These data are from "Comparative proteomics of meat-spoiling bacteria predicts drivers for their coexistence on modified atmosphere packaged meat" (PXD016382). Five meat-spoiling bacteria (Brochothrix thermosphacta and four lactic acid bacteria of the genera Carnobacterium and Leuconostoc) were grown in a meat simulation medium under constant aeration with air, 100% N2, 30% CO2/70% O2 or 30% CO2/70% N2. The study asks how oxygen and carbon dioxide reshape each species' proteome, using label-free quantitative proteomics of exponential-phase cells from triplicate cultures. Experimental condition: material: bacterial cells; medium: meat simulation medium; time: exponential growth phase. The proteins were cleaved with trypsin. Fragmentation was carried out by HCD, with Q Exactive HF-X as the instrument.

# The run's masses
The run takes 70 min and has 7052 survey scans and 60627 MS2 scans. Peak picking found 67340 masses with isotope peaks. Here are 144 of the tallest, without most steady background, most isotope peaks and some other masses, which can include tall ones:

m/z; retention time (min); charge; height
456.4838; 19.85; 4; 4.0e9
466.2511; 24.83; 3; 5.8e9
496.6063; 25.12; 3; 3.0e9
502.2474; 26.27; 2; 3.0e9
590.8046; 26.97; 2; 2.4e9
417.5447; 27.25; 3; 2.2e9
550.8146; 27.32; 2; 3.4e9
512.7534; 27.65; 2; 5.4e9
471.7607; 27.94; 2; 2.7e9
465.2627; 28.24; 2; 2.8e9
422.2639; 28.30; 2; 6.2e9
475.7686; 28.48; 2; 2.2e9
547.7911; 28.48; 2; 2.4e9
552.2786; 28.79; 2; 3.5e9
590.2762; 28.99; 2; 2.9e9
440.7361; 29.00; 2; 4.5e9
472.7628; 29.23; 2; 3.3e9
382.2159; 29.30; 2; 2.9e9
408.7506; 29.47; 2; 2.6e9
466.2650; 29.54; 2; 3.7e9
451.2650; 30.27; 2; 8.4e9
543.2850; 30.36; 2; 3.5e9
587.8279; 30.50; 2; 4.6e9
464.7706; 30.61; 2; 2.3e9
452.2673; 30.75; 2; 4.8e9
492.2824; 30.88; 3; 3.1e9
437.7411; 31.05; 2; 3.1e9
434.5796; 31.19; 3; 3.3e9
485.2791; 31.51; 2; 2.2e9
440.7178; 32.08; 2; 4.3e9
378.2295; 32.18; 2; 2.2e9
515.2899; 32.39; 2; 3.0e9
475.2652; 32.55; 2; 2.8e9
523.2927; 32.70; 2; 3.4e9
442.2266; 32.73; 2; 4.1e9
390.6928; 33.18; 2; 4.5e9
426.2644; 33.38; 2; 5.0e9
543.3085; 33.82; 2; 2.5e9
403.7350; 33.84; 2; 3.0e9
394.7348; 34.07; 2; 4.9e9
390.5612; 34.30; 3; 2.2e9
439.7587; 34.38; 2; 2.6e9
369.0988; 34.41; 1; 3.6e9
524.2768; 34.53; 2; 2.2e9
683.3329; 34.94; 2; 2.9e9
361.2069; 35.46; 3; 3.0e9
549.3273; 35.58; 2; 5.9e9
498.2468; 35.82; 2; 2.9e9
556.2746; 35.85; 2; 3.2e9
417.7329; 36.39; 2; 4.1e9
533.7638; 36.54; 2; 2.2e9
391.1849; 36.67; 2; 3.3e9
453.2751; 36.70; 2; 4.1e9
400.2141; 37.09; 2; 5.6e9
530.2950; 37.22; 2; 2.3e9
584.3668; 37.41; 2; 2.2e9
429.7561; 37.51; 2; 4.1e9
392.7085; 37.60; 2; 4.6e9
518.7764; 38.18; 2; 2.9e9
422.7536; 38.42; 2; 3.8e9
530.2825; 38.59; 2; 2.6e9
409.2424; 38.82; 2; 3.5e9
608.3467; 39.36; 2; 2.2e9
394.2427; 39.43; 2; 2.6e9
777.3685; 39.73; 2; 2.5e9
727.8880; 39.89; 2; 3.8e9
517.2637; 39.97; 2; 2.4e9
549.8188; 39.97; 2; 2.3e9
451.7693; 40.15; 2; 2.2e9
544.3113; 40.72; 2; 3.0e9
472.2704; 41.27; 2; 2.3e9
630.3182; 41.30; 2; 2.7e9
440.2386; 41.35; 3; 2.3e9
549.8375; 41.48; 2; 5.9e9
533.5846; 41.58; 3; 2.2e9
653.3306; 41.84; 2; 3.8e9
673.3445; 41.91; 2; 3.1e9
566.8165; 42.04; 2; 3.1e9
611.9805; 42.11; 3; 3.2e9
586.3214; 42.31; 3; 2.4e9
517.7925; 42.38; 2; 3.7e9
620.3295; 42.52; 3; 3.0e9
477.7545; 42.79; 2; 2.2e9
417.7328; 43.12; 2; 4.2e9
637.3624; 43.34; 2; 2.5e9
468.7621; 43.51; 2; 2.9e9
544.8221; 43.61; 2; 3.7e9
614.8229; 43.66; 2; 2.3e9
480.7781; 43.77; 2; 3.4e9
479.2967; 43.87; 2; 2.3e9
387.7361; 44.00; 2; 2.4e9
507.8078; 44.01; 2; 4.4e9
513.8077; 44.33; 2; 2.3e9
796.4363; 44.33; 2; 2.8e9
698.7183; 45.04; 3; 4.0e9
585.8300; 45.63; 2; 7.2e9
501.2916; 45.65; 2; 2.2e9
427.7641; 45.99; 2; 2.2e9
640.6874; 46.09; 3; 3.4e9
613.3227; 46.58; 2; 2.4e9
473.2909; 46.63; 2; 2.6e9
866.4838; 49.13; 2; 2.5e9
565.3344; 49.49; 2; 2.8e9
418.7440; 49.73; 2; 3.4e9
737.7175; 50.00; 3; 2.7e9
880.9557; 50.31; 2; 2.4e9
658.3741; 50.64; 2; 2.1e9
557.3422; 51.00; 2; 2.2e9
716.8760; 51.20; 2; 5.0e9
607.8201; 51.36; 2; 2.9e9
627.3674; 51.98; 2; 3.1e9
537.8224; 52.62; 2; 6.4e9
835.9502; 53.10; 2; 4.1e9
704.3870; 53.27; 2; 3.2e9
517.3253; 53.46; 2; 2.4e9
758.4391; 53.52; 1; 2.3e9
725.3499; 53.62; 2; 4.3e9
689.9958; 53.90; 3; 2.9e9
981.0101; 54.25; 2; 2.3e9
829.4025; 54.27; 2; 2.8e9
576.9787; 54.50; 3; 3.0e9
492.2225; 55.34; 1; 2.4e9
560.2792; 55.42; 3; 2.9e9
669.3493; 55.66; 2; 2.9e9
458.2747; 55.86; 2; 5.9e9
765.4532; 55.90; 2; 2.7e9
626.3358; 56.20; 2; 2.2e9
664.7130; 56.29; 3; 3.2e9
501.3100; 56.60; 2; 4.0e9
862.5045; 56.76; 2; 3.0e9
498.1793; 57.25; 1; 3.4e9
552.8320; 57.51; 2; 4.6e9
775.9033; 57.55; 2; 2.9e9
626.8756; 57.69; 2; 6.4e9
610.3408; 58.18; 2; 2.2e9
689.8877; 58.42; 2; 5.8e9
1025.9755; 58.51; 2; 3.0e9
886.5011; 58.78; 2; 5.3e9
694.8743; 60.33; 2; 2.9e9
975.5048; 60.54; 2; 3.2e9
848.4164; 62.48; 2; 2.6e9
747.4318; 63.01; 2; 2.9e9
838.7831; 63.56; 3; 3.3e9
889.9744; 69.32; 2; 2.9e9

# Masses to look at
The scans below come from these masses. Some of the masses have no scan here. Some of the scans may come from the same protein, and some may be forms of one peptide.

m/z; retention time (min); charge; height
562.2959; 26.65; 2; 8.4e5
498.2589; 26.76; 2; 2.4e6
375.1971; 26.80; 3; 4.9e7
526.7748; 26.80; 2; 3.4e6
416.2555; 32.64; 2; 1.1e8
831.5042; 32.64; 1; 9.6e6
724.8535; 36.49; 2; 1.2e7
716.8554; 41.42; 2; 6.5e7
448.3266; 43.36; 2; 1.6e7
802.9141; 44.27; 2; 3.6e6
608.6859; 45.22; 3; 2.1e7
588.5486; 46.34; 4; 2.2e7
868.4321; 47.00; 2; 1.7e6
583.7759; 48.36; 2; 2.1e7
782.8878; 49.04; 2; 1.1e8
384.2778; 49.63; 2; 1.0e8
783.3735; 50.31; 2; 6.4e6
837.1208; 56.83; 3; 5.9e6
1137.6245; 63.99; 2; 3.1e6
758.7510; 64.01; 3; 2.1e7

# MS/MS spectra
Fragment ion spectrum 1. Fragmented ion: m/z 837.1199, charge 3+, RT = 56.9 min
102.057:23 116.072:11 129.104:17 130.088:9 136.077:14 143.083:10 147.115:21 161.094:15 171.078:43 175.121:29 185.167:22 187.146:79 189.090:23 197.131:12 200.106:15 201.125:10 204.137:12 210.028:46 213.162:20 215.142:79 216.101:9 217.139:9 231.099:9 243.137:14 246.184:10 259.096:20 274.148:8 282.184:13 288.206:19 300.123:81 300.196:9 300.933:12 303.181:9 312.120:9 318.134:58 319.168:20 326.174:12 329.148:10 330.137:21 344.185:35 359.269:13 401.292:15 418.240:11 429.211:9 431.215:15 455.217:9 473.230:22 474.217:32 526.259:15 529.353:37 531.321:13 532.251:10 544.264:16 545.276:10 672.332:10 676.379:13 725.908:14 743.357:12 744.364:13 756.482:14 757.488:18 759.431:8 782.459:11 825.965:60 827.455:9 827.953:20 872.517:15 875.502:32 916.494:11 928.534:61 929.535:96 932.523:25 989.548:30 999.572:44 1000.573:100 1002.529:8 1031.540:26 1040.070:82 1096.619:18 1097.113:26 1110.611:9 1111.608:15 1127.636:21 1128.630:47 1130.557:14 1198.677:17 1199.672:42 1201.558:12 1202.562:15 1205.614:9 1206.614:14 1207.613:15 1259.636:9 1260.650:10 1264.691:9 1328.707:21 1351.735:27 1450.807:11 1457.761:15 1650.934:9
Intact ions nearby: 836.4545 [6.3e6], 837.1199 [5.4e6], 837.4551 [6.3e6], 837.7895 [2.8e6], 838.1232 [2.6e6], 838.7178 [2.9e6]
Annotation: 147.115 [y1 +K] | 246.184 [y2 +V] | 359.269 [y3 +L] | 1264.691 [y11] | 1351.735 [y12 +S] | 676.379 [y12++] | 1450.807 [y13 +V] | 725.908 [y13++] | 1650.934 [y15 +SL] | 825.965 [y15++] | 875.502 [y16++ +V] | 932.523 [y17++ +N] | 989.548 [y18++ +N] | 1040.070 [y19++ +T] | 1096.619 [y20++ +I] | 189.090 [b2 +ST] | 318.134 [b3 +E] | 431.215 [b4 +I] | 129.104 [y1-H2O] | 130.088 [y1-NH3] | 171.078 [b2-H2O] | 300.123 [b3-H2O] | 161.094 [a2] | 282.184 [internal-VSL-H2O] | 300.196 [internal-VSL] | 429.211 [internal-TNNV] | 102.057 [immonium E] | 136.077 [immonium Y] | 1097.113 [y20++ M+1]
Suggested sequence: STEITNNVSLVSSYAAIREDLVK (confidence 99%)
Protein: Cytidylate kinase (cmk, A0AB35G0M4)
Probably mixed in: TLEEAQAGDNIGALLR (2+), giving 175.121 [y1] | 215.142 [b2] | 288.206 [y2] | 344.185 [b3] | 401.292 [y3] | 473.230 [b4] | 529.353 [y5] | 544.264 [b5] | 672.332 [b6] | 756.482 [y7] | 928.534 [y9] | 999.572 [y10] | 1127.636 [y11]

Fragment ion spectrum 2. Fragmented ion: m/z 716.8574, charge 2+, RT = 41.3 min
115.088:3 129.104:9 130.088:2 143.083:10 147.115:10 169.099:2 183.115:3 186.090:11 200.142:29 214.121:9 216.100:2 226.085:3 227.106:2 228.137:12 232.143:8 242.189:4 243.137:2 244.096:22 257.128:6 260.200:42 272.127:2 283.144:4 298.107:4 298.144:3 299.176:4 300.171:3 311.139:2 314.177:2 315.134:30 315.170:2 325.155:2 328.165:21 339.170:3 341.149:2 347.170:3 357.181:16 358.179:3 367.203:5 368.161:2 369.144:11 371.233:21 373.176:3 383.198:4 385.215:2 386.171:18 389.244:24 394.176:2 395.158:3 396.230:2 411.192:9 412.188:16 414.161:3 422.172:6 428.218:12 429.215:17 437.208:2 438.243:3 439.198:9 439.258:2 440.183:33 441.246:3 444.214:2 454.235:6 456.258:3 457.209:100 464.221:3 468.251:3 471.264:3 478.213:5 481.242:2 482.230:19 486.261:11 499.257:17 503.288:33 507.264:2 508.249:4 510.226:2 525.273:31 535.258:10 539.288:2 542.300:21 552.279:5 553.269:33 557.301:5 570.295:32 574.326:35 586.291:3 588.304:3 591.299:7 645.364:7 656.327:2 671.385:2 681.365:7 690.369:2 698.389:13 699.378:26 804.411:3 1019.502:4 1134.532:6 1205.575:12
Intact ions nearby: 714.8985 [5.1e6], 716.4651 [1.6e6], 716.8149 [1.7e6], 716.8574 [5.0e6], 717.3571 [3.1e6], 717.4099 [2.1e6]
Annotation: 232.143 [y2 +GR] | 347.170 [y3 +D] | 478.213 [y4 +M] | 591.299 [y5 +I] | 690.369 [y6 +V] | 804.411 [y7 +N] | 1019.502 [y9 +SQ] | 1134.532 [y10 +D] | 1205.575 [y11 +A] | 228.137 [b2 +NI] | 299.176 [b3 +A] | 200.142 [a2]
Suggested sequence: NIADSQNVIMDGR (confidence 90%)
Protein: Cytidylate kinase (cmk, A0AB35G0M4)

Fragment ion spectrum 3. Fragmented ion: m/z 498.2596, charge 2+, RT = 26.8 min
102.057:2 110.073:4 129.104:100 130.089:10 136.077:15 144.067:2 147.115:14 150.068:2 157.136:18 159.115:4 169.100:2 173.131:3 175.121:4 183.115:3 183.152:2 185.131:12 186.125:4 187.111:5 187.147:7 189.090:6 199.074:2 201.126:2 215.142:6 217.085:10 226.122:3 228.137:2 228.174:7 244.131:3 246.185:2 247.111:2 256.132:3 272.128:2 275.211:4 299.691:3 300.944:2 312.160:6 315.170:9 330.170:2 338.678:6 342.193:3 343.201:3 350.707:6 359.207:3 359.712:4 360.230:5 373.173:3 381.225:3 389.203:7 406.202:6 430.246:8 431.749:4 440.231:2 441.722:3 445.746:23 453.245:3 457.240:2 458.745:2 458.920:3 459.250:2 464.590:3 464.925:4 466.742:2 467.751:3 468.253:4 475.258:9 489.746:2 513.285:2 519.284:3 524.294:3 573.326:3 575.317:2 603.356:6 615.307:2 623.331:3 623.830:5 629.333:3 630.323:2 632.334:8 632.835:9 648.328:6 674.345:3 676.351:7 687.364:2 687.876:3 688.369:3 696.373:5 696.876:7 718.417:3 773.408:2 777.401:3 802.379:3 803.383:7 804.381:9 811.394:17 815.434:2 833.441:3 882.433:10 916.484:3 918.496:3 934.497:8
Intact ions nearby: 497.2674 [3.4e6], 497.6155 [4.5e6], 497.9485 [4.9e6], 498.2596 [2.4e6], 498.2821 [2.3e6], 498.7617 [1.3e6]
Annotation: 147.115 [y1 +K] | 275.211 [y2 +K] | 519.284 [y4 +DE] | 648.328 [y5 +E] | 811.394 [y6 +Y] | 406.202 [y6++] | 882.433 [y7 +A] | 441.722 [y7++] | 185.131 [b2 +LA] | 129.104 [y1-H2O] | 130.089 [y1-NH3] | 630.323 [y5-H2O] | 157.136 [a2] | 489.746 [prec-NH3++] | 102.057 [immonium E] | 136.077 [immonium Y]
Suggested sequence: LAYEDEKK (confidence 99%)
Protein: Cytidylate kinase (cmk, A0AB35G0M4)

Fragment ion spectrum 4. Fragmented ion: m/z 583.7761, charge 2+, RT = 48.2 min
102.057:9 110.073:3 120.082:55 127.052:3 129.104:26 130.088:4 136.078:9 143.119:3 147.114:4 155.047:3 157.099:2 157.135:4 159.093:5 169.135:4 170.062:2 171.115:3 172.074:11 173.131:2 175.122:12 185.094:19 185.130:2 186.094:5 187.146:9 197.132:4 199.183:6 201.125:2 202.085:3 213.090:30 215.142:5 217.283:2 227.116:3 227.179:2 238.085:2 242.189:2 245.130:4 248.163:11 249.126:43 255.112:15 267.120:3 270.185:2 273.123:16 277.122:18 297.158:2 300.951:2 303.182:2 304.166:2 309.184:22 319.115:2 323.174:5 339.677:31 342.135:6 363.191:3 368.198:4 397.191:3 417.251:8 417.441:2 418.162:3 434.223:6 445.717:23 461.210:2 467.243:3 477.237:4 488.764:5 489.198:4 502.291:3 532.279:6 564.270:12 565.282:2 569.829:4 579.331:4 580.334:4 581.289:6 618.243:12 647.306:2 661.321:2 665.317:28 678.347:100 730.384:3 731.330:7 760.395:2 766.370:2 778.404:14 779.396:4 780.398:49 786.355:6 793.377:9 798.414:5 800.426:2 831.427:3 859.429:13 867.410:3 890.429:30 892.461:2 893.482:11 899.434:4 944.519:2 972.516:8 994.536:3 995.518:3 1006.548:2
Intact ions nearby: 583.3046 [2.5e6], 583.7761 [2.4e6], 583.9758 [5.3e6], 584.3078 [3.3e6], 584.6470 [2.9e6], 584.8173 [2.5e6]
Annotation: 175.122 [y1 +R] | 303.182 [y2 +Q] | 434.223 [y3 +M] | 581.289 [y4 +F] | 678.347 [y5 +P] | 339.677 [y5++] | 793.377 [y6 +D] | 397.191 [y6++] | 890.429 [y7 +P] | 445.717 [y7++] | 277.122 [b2 +FE] | 564.270 [y4-NH3] | 661.321 [y5-NH3] | 249.126 [a2] | 342.135 [internal-EPD] | 102.057 [immonium E] | 120.082 [immonium F]
Suggested sequence: FEPDPFMQR (confidence 99%)
Protein: Cytidylate kinase (cmk, A0AB35G0M4)
Probably mixed in: KIPEDFEIITSNDTK (3+), giving 147.114 [y1] | 242.189 [b2] | 248.163 [y2] | 363.191 [y3] | 477.237 [y4] | 665.317 [y6] | 730.384 [b6] | 778.404 [y7] | 859.429 [b7] | 972.516 [b8]

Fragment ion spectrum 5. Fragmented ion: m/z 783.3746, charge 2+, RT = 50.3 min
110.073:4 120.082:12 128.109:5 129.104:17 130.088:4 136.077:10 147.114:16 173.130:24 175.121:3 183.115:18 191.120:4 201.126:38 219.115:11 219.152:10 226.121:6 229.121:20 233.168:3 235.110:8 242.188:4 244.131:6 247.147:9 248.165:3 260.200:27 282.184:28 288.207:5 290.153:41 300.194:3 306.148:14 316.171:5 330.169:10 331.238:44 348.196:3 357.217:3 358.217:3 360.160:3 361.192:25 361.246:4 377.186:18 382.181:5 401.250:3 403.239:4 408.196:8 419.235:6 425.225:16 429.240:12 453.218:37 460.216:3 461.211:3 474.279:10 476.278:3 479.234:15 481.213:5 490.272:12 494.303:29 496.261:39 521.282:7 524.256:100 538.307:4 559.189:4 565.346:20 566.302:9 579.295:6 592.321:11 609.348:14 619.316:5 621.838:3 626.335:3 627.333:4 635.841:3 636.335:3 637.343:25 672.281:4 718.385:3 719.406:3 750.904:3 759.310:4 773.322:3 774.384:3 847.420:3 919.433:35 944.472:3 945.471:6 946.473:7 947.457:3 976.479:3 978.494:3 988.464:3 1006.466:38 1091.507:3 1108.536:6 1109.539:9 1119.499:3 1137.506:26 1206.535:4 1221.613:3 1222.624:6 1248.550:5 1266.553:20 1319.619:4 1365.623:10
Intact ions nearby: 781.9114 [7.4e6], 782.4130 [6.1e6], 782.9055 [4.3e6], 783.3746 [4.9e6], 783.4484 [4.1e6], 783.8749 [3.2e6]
Annotation: 175.121 [y1 +R] | 288.207 [y2 +I] | 403.239 [y3 +D] | 619.316 [y5 +TD] | 718.385 [y6 +V] | 847.420 [y7 +E] | 976.479 [y8 +E] | 1091.507 [y9 +D] | 1206.535 [y10 +N(+0.98)] | 1319.619 [y11 +L] | 247.147 [b2 +VF] | 947.457 [b8] | 219.152 [a2] | 774.384 [prec-H2O++] | 120.082 [immonium F]
Suggested sequence: VFLN(+0.98)DEEVTDDIR (confidence 60%)
Protein: Cytidylate kinase (cmk, A0AB35G0M4), if the peptide is right

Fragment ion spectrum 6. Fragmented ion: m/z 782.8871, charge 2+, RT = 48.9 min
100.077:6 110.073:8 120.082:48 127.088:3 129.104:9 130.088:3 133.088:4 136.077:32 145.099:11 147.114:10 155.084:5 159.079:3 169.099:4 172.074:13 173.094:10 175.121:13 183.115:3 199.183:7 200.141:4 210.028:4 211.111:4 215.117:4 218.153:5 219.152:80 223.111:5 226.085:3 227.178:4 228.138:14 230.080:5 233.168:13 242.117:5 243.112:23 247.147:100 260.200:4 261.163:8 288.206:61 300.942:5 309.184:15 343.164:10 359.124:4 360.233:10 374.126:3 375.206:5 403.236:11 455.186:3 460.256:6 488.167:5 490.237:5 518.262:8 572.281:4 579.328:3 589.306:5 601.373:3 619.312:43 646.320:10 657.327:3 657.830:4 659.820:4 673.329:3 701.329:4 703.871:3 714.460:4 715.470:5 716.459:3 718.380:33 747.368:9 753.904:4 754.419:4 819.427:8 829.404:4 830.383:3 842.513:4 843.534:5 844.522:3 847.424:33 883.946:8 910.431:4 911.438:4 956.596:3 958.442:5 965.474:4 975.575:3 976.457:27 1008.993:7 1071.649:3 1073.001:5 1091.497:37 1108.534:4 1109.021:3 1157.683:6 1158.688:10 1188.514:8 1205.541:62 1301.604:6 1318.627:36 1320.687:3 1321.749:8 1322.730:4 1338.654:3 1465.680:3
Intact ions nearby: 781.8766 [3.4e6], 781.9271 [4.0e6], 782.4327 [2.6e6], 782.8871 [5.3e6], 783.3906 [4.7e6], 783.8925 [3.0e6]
Annotation: 175.121 [y1 +R] | 288.206 [y2 +I] | 403.236 [y3 +D] | 518.262 [y4 +D] | 619.312 [y5 +T] | 718.380 [y6 +V] | 847.424 [y7 +E] | 1091.497 [y9 +DE] | 1205.541 [y10 +N] | 1318.627 [y11 +L] | 659.820 [y11++] | 247.147 [b2 +VF] | 360.233 [b3 +L] | 589.306 [b5 +ND] | 1188.514 [y10-NH3] | 1301.604 [y11-NH3] | 572.281 [b5-NH3] | 701.329 [b6-NH3] | 219.152 [a2] | 200.141 [internal-LN-CO] | 228.138 [internal-LN] | 230.080 [internal-ND] | 233.168 [internal-FL-CO] | 261.163 [internal-FL] | 343.164 [internal-LND] | 359.124 [internal-NDE] | 374.126 [internal-DEE] | 375.206 [internal-FLN] | 488.167 [internal-NDEE] | 490.237 [internal-FLND] | 120.082 [immonium F]
Suggested sequence: VFLNDEEVTDDIR (confidence 99%)
Protein: Cytidylate kinase (cmk, A0AB35G0M4)
Probably mixed in: ATADSPIHVVAENVHWEDNGAYTGETSPR (4+), giving 173.094 [b2] | 460.256 [y4] | 646.320 [y6] | 747.368 [y7] | 910.431 [y8]

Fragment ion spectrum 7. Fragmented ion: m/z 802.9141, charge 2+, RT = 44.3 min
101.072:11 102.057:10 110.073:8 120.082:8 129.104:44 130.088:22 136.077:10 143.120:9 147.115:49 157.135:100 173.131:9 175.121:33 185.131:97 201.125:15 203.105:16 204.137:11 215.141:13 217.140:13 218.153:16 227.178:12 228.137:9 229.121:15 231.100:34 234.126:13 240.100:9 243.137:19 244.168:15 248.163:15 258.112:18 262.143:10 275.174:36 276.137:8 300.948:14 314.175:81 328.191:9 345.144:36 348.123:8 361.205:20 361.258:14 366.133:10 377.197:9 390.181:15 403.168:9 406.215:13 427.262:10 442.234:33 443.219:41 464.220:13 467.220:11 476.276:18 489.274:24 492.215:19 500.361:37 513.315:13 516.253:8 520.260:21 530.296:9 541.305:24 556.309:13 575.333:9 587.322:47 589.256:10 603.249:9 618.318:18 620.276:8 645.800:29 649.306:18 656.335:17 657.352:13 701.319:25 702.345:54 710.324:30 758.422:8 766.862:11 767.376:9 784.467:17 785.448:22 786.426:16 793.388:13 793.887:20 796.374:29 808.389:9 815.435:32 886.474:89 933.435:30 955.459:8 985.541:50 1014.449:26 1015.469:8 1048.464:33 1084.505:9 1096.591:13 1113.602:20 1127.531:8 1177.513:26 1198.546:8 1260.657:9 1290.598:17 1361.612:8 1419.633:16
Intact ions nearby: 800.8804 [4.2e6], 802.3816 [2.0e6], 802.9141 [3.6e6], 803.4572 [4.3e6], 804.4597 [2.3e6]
Annotation: 147.115 [y1 +K] | 204.137 [y2 +G] | 275.174 [y3 +A] | 530.296 [y6 +PAS] | 587.322 [y7 +G] | 702.345 [y8 +D] | 815.435 [y9 +I] | 886.474 [y10 +A] | 985.541 [y11 +V] | 1113.602 [y12 +Q] | 231.100 [b2 +TE] | 345.144 [b3 +N] | 492.215 [b4 +F] | 620.276 [b5 +Q] | 129.104 [y1-H2O] | 130.088 [y1-NH3] | 603.249 [b5-NH3] | 203.105 [a2] | 464.220 [a4] | 390.181 [internal-NFQ] | 101.072 [immonium Q] | 102.057 [immonium E] | 120.082 [immonium F]
Suggested sequence: TENFQVAIDGPASAGK (confidence 90%)
Protein: Cytidylate kinase (cmk, A0AB35G0M4)
Probably mixed in: AIELEDHFENMGAK (2+), giving 185.131 [b2] | 218.153 [y2] | 314.175 [b3] | 406.215 [y4] | 427.262 [b4] | 520.260 [y5] | 649.306 [y6] | 796.374 [y7] | 808.389 [b7] | 933.435 [y8] | 955.459 [b8] | 1048.464 [y9] | 1084.505 [b9] | 1177.513 [y10] | 1198.546 [b10] | 1290.598 [y11] | 1419.633 [y12]

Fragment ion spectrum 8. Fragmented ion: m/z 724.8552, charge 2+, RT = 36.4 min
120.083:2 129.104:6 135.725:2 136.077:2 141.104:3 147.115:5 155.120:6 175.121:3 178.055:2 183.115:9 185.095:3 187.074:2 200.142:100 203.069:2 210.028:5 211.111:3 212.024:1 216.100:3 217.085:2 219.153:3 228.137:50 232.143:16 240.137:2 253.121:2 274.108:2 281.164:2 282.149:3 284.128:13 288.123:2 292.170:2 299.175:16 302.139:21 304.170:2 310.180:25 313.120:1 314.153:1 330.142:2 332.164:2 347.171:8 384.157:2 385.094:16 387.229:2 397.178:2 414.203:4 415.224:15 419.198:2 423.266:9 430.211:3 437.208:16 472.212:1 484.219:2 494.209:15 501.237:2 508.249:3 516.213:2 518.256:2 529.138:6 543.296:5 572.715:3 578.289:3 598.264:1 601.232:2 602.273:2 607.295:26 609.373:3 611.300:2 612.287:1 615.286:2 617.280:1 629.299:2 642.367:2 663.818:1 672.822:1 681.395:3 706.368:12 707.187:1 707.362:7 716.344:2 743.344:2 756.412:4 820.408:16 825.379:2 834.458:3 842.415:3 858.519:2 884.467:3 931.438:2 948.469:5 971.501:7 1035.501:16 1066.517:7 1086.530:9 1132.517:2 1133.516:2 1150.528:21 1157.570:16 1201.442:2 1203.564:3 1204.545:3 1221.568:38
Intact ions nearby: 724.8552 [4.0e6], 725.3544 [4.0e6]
Compared with scan 2, this peptide measures about 16.00 Da heavier. Recurring here: scan 2's b2, b3, y2 and y3. Moved by the same mass: scan 2's y4 to 494.209, y5 to 607.295, y6 to 706.368, y7 to 820.408, y9 to 1035.501.
Annotation: 175.121 [y1 +R] | 232.143 [y2 +G] | 347.171 [y3 +D] | 494.209 [y4 +M(+15.99)] | 607.295 [y5 +I] | 706.368 [y6 +V] | 820.408 [y7 +N] | 948.469 [y8 +Q] | 1035.501 [y9 +S] | 518.256 [y9++] | 1150.528 [y10 +D] | 1221.568 [y11 +A] | 228.137 [b2 +NI] | 299.175 [b3 +A] | 414.203 [b4 +D] | 501.237 [b5 +S] | 629.299 [b6 +Q] | 743.344 [b7 +N] | 842.415 [b8 +V] | 330.142 [y3-NH3] | 430.211 [y4-CH4SO] | 543.296 [y5-CH4SO] | 642.367 [y6-CH4SO] | 756.412 [y7-CH4SO] | 884.467 [y8-CH4SO] | 931.438 [y8-NH3] | 971.501 [y9-CH4SO] | 1086.530 [y10-CH4SO] | 1132.517 [y10-H2O] | 1157.570 [y11-CH4SO] | 1203.564 [y11-H2O] | 1204.545 [y11-NH3] | 211.111 [b2-NH3] | 281.164 [b3-H2O] | 282.149 [b3-NH3] | 397.178 [b4-NH3] | 825.379 [b8-NH3] | 200.142 [a2] | 716.344 [prec-NH3++] | 187.074 [internal-AD] | 203.069 [internal-DS] | 216.100 [internal-SQ] | 274.108 [internal-ADS] | 1133.516 [y10-H2O M+1]
Suggested sequence: NIADSQNVIM(+15.99)DGR (confidence 99%)
Protein: Cytidylate kinase (cmk, A0AB35G0M4)

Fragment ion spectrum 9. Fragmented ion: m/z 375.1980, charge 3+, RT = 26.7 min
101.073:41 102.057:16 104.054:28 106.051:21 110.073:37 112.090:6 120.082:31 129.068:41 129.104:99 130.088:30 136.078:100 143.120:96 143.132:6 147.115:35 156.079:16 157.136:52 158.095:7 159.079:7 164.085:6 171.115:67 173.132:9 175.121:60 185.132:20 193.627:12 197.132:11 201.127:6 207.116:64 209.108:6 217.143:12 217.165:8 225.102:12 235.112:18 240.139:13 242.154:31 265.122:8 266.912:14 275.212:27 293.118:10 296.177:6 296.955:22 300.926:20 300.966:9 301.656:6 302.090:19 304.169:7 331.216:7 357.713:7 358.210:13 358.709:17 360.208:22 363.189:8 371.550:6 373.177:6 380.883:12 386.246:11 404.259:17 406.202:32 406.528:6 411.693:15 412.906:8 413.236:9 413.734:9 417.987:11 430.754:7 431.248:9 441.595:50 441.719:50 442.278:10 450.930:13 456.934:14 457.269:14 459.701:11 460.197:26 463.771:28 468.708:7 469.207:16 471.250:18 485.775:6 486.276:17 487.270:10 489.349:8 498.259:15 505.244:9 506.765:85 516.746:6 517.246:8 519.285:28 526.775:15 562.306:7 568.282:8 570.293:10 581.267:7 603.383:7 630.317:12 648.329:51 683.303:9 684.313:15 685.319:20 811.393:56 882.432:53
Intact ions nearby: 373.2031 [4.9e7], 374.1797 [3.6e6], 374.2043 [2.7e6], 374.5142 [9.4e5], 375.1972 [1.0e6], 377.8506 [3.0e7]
Against scan 3, this peptide measures about 128.07 Da heavier. Recurring here: scan 3's y1, y2, y4, y5, y6, y6++, y7 and y7++.
Annotation: 147.115 [y1 +K] | 275.212 [y2 +K] | 404.259 [y3 +E] | 519.285 [y4 +D] | 648.329 [y5 +E] | 811.393 [y6 +Y] | 406.202 [y6++] | 882.432 [y7 +A] | 441.719 [y7++] | 498.259 [y8++ +L] | 526.775 [y9++ +G] | 129.068 [b2 +AG] | 242.154 [b3 +L] | 129.104 [y1-H2O] | 130.088 [y1-NH3] | 386.246 [y3-H2O] | 193.627 [y3-H2O++] | 630.317 [y5-H2O] | 101.073 [a2] | 373.177 [internal-DEK] | 102.057 [immonium E] | 136.078 [immonium Y]
Suggested sequence: AGLAYEDEKK (confidence 99%)
Protein: Cytidylate kinase (cmk, A0AB35G0M4)

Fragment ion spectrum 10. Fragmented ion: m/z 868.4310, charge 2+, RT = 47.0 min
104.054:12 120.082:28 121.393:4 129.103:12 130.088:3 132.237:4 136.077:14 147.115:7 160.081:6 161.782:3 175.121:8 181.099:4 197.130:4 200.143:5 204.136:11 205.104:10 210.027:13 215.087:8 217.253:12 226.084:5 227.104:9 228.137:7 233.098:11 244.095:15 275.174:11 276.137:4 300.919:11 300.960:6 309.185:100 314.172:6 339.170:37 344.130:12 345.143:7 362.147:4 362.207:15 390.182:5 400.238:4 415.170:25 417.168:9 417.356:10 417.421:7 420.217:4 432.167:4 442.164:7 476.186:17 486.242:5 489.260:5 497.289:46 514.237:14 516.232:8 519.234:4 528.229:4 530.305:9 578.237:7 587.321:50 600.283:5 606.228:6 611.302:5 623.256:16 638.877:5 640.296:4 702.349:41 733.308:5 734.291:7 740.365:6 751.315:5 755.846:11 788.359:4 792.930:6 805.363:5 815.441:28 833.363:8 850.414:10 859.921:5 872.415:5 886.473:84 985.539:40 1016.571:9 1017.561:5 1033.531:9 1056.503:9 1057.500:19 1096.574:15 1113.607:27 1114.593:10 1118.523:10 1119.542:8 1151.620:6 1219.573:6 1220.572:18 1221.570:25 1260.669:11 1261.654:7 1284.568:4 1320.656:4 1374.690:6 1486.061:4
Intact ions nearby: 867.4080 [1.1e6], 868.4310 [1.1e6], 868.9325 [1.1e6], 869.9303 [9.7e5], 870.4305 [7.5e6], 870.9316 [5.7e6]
Compared with scan 7, the neutral mass is about 131.03 Da heavier. The peaks in common include scan 7's y2, y3, y7, y8, y9, y10, y11 and y12. Shifted by that mass: scan 7's b3 to 476.186 (b4 here), b4 to 623.256 (b5 here), b5 to 751.315 (b6 here).
Annotation: 147.115 [y1 +K] | 204.136 [y2 +G] | 275.174 [y3 +A] | 362.207 [y4 +S] | 587.321 [y7 +GPA] | 702.349 [y8 +D] | 815.441 [y9 +I] | 886.473 [y10 +A] | 985.539 [y11 +V] | 1113.607 [y12 +Q] | 1260.669 [y13 +F] | 233.098 [b2 +MT] | 476.186 [b4 +EN] | 623.256 [b5 +F] | 751.315 [b6 +Q] | 129.103 [y1-H2O] | 130.088 [y1-NH3] | 1096.574 [y12-NH3] | 215.087 [b2-H2O] | 344.130 [b3-H2O] | 606.228 [b5-NH3] | 733.308 [b6-H2O] | 734.291 [b6-NH3] | 833.363 [b7-NH3] | 205.104 [a2] | 859.921 [prec-NH3++] | 200.143 [internal-QV-CO] | 226.084 [internal-EN-H2O] | 228.137 [internal-QV] | 244.095 [internal-EN] | 276.137 [internal-FQ] | 345.143 [internal-TEN] | 390.182 [internal-NFQ] | 104.054 [immonium M] | 120.082 [immonium F]
Suggested sequence: MTENFQVAIDGPASAGK (confidence 99%)
Protein: Cytidylate kinase (cmk, A0AB35G0M4)

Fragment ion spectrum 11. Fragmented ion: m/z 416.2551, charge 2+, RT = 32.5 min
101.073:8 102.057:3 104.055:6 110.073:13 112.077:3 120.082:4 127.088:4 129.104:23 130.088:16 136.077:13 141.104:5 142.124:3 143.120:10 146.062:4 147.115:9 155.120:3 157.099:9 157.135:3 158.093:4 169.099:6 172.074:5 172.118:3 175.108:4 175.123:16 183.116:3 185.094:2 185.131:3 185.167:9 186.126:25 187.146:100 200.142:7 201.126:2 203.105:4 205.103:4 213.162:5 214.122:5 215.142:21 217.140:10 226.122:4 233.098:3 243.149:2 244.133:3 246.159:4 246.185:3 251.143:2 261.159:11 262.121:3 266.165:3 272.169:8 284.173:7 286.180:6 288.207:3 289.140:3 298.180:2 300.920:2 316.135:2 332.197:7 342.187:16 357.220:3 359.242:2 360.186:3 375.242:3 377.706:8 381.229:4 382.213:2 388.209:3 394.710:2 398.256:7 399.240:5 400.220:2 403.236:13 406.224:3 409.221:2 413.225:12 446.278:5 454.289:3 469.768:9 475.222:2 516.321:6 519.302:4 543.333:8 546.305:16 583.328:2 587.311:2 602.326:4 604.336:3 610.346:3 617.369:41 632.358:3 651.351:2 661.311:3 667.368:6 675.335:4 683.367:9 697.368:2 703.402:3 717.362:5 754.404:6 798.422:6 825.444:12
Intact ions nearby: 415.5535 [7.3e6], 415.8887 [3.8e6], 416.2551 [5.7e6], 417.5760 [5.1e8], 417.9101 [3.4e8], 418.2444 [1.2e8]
Annotation: 147.115 [y1 +K] | 261.159 [y2 +N] | 332.197 [y3 +A] | 403.236 [y4 +A] | 516.321 [y5 +L] | 617.369 [y6 +T] | 215.142 [b2 +TI] | 129.104 [y1-H2O] | 130.088 [y1-NH3] | 243.149 [y2-H2O] | 244.133 [y2-NH3] | 357.220 [y7-NH3++] | 298.180 [b3-H2O] | 187.146 [a2] | 286.180 [internal-TLA]
Suggested sequence: TITLAANK (confidence 99%)
Protein: Cytidylate kinase (cmk, A0AB35G0M4)

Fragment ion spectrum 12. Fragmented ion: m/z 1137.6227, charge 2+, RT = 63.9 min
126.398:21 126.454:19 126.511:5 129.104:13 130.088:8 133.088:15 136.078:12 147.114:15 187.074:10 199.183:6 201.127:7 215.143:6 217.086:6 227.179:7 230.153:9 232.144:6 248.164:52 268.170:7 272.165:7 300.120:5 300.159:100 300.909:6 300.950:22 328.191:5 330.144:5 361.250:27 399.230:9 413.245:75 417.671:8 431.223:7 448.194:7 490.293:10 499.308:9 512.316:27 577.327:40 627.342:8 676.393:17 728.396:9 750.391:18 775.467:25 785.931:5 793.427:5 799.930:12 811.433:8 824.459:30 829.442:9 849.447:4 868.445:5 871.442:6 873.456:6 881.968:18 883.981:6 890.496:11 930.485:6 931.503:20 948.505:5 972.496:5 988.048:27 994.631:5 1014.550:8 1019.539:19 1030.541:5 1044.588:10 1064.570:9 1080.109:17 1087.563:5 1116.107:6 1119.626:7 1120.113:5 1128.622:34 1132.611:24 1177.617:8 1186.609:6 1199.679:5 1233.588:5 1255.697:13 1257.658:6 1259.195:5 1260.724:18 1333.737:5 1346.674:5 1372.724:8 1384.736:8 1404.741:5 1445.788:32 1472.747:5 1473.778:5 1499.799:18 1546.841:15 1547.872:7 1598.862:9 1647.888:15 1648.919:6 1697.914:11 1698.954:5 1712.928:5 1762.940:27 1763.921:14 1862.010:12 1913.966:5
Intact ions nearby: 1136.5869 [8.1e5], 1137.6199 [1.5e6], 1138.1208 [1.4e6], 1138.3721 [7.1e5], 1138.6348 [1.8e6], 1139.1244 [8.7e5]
Annotation: 147.114 [y1 +K] | 248.164 [y2 +T] | 361.250 [y3 +I] | 490.293 [y4 +E] | 577.327 [y5 +S] | 676.393 [y6 +V] | 775.467 [y7 +V] | 890.496 [y8 +D] | 1019.539 [y9 +E] | 1132.611 [y10 +I] | 1260.724 [y11 +K] | 1445.788 [y13 +GQ] | 1546.841 [y14 +T] | 1647.888 [y15 +T] | 824.459 [y15++] | 1762.940 [y16 +D] | 881.968 [y16++] | 1862.010 [y17 +V] | 931.503 [y17++] | 988.048 [y18++ +L] | 1044.588 [y19++ +I] | 1080.109 [y20++ +A] | 187.074 [b2 +DA] | 300.159 [b3 +I] | 413.245 [b4 +L] | 512.316 [b5 +V] | 627.342 [b6 +D] | 728.396 [b7 +T] | 829.442 [b8 +T] | 1255.697 [b12] | 1384.736 [b13 +E] | 750.391 [b14++ +D] | 1598.862 [b15 +V] | 799.930 [b15++] | 1697.914 [b16 +V] | 1064.570 [b20++] | 129.104 [y1-H2O] | 130.088 [y1-NH3] | 230.153 [y2-H2O] | 811.433 [b8-H2O] | 868.445 [b9-H2O] | 883.981 [b17-H2O++] | 948.505 [b18-H2O++] | 272.165 [a3] | 1128.622 [prec-H2O++] | 199.183 [internal-IL-CO] | 215.143 [internal-IT] | 217.086 [internal-DT] | 227.179 [internal-IL] | 328.191 [internal-LVD] | 431.223 [internal-SEIT]
Suggested sequence: DAILVDTTGQKIEDVVSEITK (confidence 99%)
Protein: Cytidylate kinase (cmk, A0AB35G0M4)

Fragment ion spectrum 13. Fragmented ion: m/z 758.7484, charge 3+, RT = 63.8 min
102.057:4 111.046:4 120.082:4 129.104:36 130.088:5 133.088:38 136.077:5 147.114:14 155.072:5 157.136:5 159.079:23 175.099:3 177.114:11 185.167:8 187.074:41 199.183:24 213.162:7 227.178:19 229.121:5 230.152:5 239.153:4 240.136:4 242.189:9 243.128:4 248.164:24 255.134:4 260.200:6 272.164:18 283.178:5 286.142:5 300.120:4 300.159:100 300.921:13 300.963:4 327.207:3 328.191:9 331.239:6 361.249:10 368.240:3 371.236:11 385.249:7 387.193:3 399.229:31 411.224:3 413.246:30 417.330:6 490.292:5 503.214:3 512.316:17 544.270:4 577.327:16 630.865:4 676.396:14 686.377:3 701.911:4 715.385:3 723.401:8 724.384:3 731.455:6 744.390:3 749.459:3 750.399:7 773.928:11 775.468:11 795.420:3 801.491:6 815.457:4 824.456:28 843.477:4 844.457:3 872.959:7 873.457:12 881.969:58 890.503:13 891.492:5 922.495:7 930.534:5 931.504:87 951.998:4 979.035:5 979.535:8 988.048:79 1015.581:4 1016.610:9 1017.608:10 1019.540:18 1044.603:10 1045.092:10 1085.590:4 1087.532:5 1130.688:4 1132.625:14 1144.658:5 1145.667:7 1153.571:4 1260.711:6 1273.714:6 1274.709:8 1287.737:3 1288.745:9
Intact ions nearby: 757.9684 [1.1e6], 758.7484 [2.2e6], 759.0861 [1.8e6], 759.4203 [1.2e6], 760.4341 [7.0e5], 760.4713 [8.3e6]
The same neutral mass as scan 12, at another charge and at about the same time. The peaks in common include scan 12's y8, y9, y10, y11, y15++, y16++, y17++ and y18++.
Annotation: 147.114 [y1 +K] | 248.164 [y2 +T] | 361.249 [y3 +I] | 490.292 [y4 +E] | 577.327 [y5 +S] | 676.396 [y6 +V] | 775.468 [y7 +V] | 890.503 [y8 +D] | 1019.540 [y9 +E] | 1132.625 [y10 +I] | 1260.711 [y11 +K] | 630.865 [y11++] | 723.401 [y13++ +GQ] | 773.928 [y14++ +T] | 824.456 [y15++ +T] | 881.969 [y16++ +D] | 931.504 [y17++ +V] | 988.048 [y18++ +L] | 187.074 [b2 +DA] | 300.159 [b3 +I] | 413.246 [b4 +L] | 512.316 [b5 +V] | 750.399 [b14++] | 129.104 [y1-H2O] | 130.088 [y1-NH3] | 230.152 [y2-H2O] | 686.377 [y12-NH3++] | 815.457 [y15-H2O++] | 872.959 [y16-H2O++] | 922.495 [y17-H2O++] | 979.035 [y18-H2O++] | 979.535 [y18-NH3++] | 159.079 [a2] | 272.164 [a3] | 385.249 [a4] | 185.167 [internal-LV-CO] | 199.183 [internal-IL-CO] | 213.162 [internal-LV] | 227.178 [internal-IL] | 242.189 [internal-KI] | 328.191 [internal-LVD] | 371.236 [internal-KIE] | 102.057 [immonium E] | 873.457 [y16-H2O++ M+1]
Suggested sequence: DAILVDTTGQKIEDVVSEITK (confidence 99%)
Protein: Cytidylate kinase (cmk, A0AB35G0M4)

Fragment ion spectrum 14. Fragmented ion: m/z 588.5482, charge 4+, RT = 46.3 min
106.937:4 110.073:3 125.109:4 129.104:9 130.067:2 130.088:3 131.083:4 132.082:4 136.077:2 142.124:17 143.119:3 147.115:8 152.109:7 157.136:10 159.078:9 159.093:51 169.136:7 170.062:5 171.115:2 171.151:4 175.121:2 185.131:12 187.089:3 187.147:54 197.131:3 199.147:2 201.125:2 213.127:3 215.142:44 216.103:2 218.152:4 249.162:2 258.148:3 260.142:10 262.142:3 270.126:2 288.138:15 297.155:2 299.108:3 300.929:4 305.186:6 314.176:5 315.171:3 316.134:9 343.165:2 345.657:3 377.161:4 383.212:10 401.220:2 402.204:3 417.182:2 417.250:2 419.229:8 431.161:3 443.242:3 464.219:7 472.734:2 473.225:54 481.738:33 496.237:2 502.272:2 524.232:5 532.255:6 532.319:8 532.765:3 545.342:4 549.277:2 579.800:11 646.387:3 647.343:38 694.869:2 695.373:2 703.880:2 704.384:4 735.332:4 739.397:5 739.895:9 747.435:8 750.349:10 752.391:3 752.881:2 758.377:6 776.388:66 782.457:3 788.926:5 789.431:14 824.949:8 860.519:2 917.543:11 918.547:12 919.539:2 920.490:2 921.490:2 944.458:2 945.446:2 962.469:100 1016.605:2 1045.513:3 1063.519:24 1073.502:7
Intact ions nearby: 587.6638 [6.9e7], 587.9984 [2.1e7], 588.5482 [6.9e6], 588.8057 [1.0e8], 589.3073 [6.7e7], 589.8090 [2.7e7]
Annotation: no ion series assigned
Suggested sequence: unassigned

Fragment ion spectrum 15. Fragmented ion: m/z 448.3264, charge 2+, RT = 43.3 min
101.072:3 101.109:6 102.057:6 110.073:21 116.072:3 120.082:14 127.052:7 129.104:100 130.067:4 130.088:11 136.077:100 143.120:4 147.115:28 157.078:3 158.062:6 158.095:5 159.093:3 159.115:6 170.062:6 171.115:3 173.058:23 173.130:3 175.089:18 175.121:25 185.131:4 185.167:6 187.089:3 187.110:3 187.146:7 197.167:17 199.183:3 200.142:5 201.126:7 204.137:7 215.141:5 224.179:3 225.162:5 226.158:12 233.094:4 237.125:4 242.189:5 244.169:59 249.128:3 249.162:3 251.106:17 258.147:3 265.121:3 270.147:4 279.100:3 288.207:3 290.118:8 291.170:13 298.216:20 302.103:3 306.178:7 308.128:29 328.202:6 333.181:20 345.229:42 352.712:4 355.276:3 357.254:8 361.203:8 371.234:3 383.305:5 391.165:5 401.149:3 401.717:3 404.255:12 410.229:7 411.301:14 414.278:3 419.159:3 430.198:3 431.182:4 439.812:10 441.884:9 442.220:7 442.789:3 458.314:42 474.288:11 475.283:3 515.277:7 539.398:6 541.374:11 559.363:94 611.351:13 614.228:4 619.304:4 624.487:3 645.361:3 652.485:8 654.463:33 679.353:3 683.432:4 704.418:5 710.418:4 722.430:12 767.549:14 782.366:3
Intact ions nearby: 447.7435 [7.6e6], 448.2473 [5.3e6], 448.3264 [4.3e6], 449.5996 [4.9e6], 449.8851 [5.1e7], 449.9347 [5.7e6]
Annotation: 147.115 [y1 +K] | 244.169 [y2 +P] | 357.254 [y3 +L] | 541.374 [y5 +AL] | 654.463 [y6 +I] | 767.549 [y7 +I] | 242.189 [b2 +KI] | 355.276 [b3 +I] | 539.398 [b5 +AL] | 652.485 [b6 +L] | 129.104 [y1-H2O] | 130.088 [y1-NH3] | 226.158 [y2-H2O] | 224.179 [b2-H2O] | 225.162 [b2-NH3] | 101.109 [a1] | 624.487 [a6] | 439.812 [prec-NH3++]
Suggested sequence: KIIALLPK (confidence 99%)
Protein: Cytidylate kinase (cmk, A0AB35G0M4)

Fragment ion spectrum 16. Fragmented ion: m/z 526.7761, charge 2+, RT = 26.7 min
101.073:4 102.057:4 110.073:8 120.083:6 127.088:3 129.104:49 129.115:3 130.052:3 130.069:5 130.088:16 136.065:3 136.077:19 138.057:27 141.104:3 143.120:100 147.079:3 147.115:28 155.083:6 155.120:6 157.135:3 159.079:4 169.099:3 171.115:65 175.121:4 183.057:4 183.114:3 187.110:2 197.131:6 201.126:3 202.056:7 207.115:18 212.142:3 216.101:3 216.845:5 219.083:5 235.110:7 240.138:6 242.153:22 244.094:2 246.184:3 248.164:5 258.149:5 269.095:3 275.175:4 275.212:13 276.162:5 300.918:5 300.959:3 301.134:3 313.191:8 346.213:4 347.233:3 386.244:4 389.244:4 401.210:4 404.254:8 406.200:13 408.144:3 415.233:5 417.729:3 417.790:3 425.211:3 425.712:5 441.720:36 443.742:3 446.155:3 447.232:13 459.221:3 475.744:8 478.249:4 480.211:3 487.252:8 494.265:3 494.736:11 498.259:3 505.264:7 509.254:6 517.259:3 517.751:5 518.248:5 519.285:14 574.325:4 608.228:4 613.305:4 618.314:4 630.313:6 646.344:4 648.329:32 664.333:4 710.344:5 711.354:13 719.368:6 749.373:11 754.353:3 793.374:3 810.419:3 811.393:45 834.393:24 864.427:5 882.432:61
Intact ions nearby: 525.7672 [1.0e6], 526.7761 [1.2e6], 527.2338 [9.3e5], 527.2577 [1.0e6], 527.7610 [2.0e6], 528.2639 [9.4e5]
Relative to scan 3, the neutral mass is about 57.03 Da heavier. Recurring here: that scan's y1, y2, y4, y5, y6, y6++, y7 and y7++.
Annotation: 147.115 [y1 +K] | 275.212 [y2 +K] | 404.254 [y3 +E] | 519.285 [y4 +D] | 648.329 [y5 +E] | 811.393 [y6 +Y] | 406.200 [y6++] | 882.432 [y7 +A] | 441.720 [y7++] | 498.259 [y8++ +L] | 171.115 [b2 +GL] | 242.153 [b3 +A] | 129.104 [y1-H2O] | 130.088 [y1-NH3] | 386.244 [y3-H2O] | 630.313 [y5-H2O] | 864.427 [y7-H2O] | 143.120 [a2] | 207.115 [internal-AY-CO] | 235.110 [internal-AY] | 240.138 [internal-EK-H2O] | 258.149 [internal-EK] | 408.144 [internal-YED] | 102.057 [immonium E] | 136.077 [immonium Y]
Suggested sequence: GLAYEDEKK (confidence 99%)
Protein: Cytidylate kinase (cmk, A0AB35G0M4)

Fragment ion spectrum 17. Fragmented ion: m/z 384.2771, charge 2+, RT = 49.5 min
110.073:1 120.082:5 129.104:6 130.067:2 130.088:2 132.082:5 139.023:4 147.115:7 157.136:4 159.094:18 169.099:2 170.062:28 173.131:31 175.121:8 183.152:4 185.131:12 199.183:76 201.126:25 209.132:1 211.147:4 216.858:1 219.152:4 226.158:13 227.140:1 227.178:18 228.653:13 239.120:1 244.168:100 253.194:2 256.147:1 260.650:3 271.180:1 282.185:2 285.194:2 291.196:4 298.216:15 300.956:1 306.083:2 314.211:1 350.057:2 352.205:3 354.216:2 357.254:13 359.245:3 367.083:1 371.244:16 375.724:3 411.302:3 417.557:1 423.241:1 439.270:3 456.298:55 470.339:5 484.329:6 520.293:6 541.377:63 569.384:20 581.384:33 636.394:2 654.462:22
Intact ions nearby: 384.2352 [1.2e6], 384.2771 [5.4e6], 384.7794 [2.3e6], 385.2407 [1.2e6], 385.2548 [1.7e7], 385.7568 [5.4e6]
Relative to scan 15, this peptide measures about 128.10 Da lighter. Shared peaks include that scan's y1, y2, y3, y5 and y6. Shifted by that mass: scan 15's b3 to 227.178 (b2 here), b5 to 411.302 (b4 here).
Annotation: 147.115 [y1 +K] | 244.168 [y2 +P] | 357.254 [y3 +L] | 470.339 [y4 +L] | 541.377 [y5 +A] | 654.462 [y6 +I] | 227.178 [b2 +II] | 298.216 [b3 +A] | 411.302 [b4 +L] | 129.104 [y1-H2O] | 130.088 [y1-NH3] | 226.158 [y2-H2O] | 227.140 [y2-NH3] | 199.183 [a2] | 157.136 [internal-IA-CO] | 183.152 [internal-LP-CO] | 185.131 [internal-IA] | 211.147 [internal-LP]
Suggested sequence: IIALLPK (confidence 99%)
Protein: Cytidylate kinase (cmk, A0AB35G0M4)
Probably mixed in: SLLPALR (2+), giving 175.121 [y1] | 201.126 [b2] | 314.211 [b3] | 359.245 [y3] | 456.298 [y4] | 569.384 [y5]

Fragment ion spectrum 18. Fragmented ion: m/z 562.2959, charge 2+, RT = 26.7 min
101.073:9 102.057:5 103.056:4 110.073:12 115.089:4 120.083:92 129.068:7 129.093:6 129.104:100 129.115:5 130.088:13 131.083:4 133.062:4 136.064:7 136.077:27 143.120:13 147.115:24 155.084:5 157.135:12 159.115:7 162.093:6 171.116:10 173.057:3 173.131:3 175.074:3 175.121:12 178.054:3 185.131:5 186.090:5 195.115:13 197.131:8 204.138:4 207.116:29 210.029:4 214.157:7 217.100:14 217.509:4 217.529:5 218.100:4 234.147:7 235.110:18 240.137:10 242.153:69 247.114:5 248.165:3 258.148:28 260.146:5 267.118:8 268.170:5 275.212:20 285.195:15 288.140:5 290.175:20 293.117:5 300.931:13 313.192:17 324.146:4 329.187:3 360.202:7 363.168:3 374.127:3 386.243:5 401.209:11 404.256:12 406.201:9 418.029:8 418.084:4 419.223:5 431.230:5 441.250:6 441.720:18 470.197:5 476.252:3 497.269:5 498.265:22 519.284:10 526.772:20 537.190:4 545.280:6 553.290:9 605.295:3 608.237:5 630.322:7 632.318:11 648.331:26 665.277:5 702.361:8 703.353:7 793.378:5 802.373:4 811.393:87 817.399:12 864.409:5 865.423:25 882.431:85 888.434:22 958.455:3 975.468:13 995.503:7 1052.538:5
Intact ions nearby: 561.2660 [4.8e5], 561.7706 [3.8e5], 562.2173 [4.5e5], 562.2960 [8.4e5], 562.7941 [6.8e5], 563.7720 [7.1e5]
Same neutral mass as scan 9, at another charge and at about the same time. Shared peaks include scan 9's y4, y5, y6, y6++, y7, y7++, y8++ and y9++.
Annotation: 147.115 [y1 +K] | 275.212 [y2 +K] | 404.256 [y3 +E] | 519.284 [y4 +D] | 648.331 [y5 +E] | 811.393 [y6 +Y] | 406.201 [y6++] | 882.431 [y7 +A] | 441.720 [y7++] | 498.265 [y8++ +L] | 1052.538 [y9 +G] | 526.772 [y9++] | 129.068 [b2 +AG] | 242.153 [b3 +L] | 313.192 [b4 +A] | 476.252 [b5 +Y] | 605.295 [b6 +E] | 129.104 [y1-H2O] | 130.088 [y1-NH3] | 386.243 [y3-H2O] | 630.322 [y5-H2O] | 793.378 [y6-H2O] | 101.073 [a2] | 214.157 [a3] | 285.195 [a4] | 553.290 [prec-H2O++] | 143.120 [internal-GL-CO] | 157.135 [internal-LA-CO] | 171.116 [internal-GL] | 185.131 [internal-LA] | 207.116 [internal-AY-CO] | 235.110 [internal-AY] | 240.137 [internal-EK-H2O] | 258.148 [internal-EK] | 293.117 [internal-YE] | 374.127 [internal-EDE] | 537.190 [internal-YEDE] | 102.057 [immonium E] | 136.077 [immonium Y]
Suggested sequence: AGLAYEDEKK (confidence 90%)
Protein: Cytidylate kinase (cmk, A0AB35G0M4)

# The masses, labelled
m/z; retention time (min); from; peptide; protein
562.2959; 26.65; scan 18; AGLAYEDEKK; cmk
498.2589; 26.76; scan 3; LAYEDEKK; cmk
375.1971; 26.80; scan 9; AGLAYEDEKK; cmk
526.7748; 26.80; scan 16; GLAYEDEKK; cmk
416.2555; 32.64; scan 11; TITLAANK; cmk
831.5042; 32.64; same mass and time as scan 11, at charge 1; TITLAANK; cmk
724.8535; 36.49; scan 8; NIADSQNVIM(+15.99)DGR; cmk
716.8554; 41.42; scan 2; NIADSQNVIMDGR; cmk
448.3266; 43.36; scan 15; KIIALLPK; cmk
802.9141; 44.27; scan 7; TENFQVAIDGPASAGK; cmk
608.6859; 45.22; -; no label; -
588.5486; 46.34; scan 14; no label; -
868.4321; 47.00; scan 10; MTENFQVAIDGPASAGK; cmk
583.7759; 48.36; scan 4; FEPDPFMQR; cmk
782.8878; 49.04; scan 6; VFLNDEEVTDDIR; cmk
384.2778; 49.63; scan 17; IIALLPK; cmk
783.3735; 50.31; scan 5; VFLN(+0.98)DEEVTDDIR (uncertain); cmk, if the peptide is right
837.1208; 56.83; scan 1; STEITNNVSLVSSYAAIREDLVK; cmk
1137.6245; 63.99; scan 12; DAILVDTTGQKIEDVVSEITK; cmk
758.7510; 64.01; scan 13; DAILVDTTGQKIEDVVSEITK; cmk

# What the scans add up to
- Scans 1, 2, 3, 4, 6, 7, 8, 9, 10, 11, 12, 13, 15, 16, 17 and 18: 13 peptides of Cytidylate kinase (cmk, A0AB35G0M4). These scans cover residues 1-17, 41-65, 70-114, 118-130 and 197-217 of its 225 residues. Scan 5 may belong here too.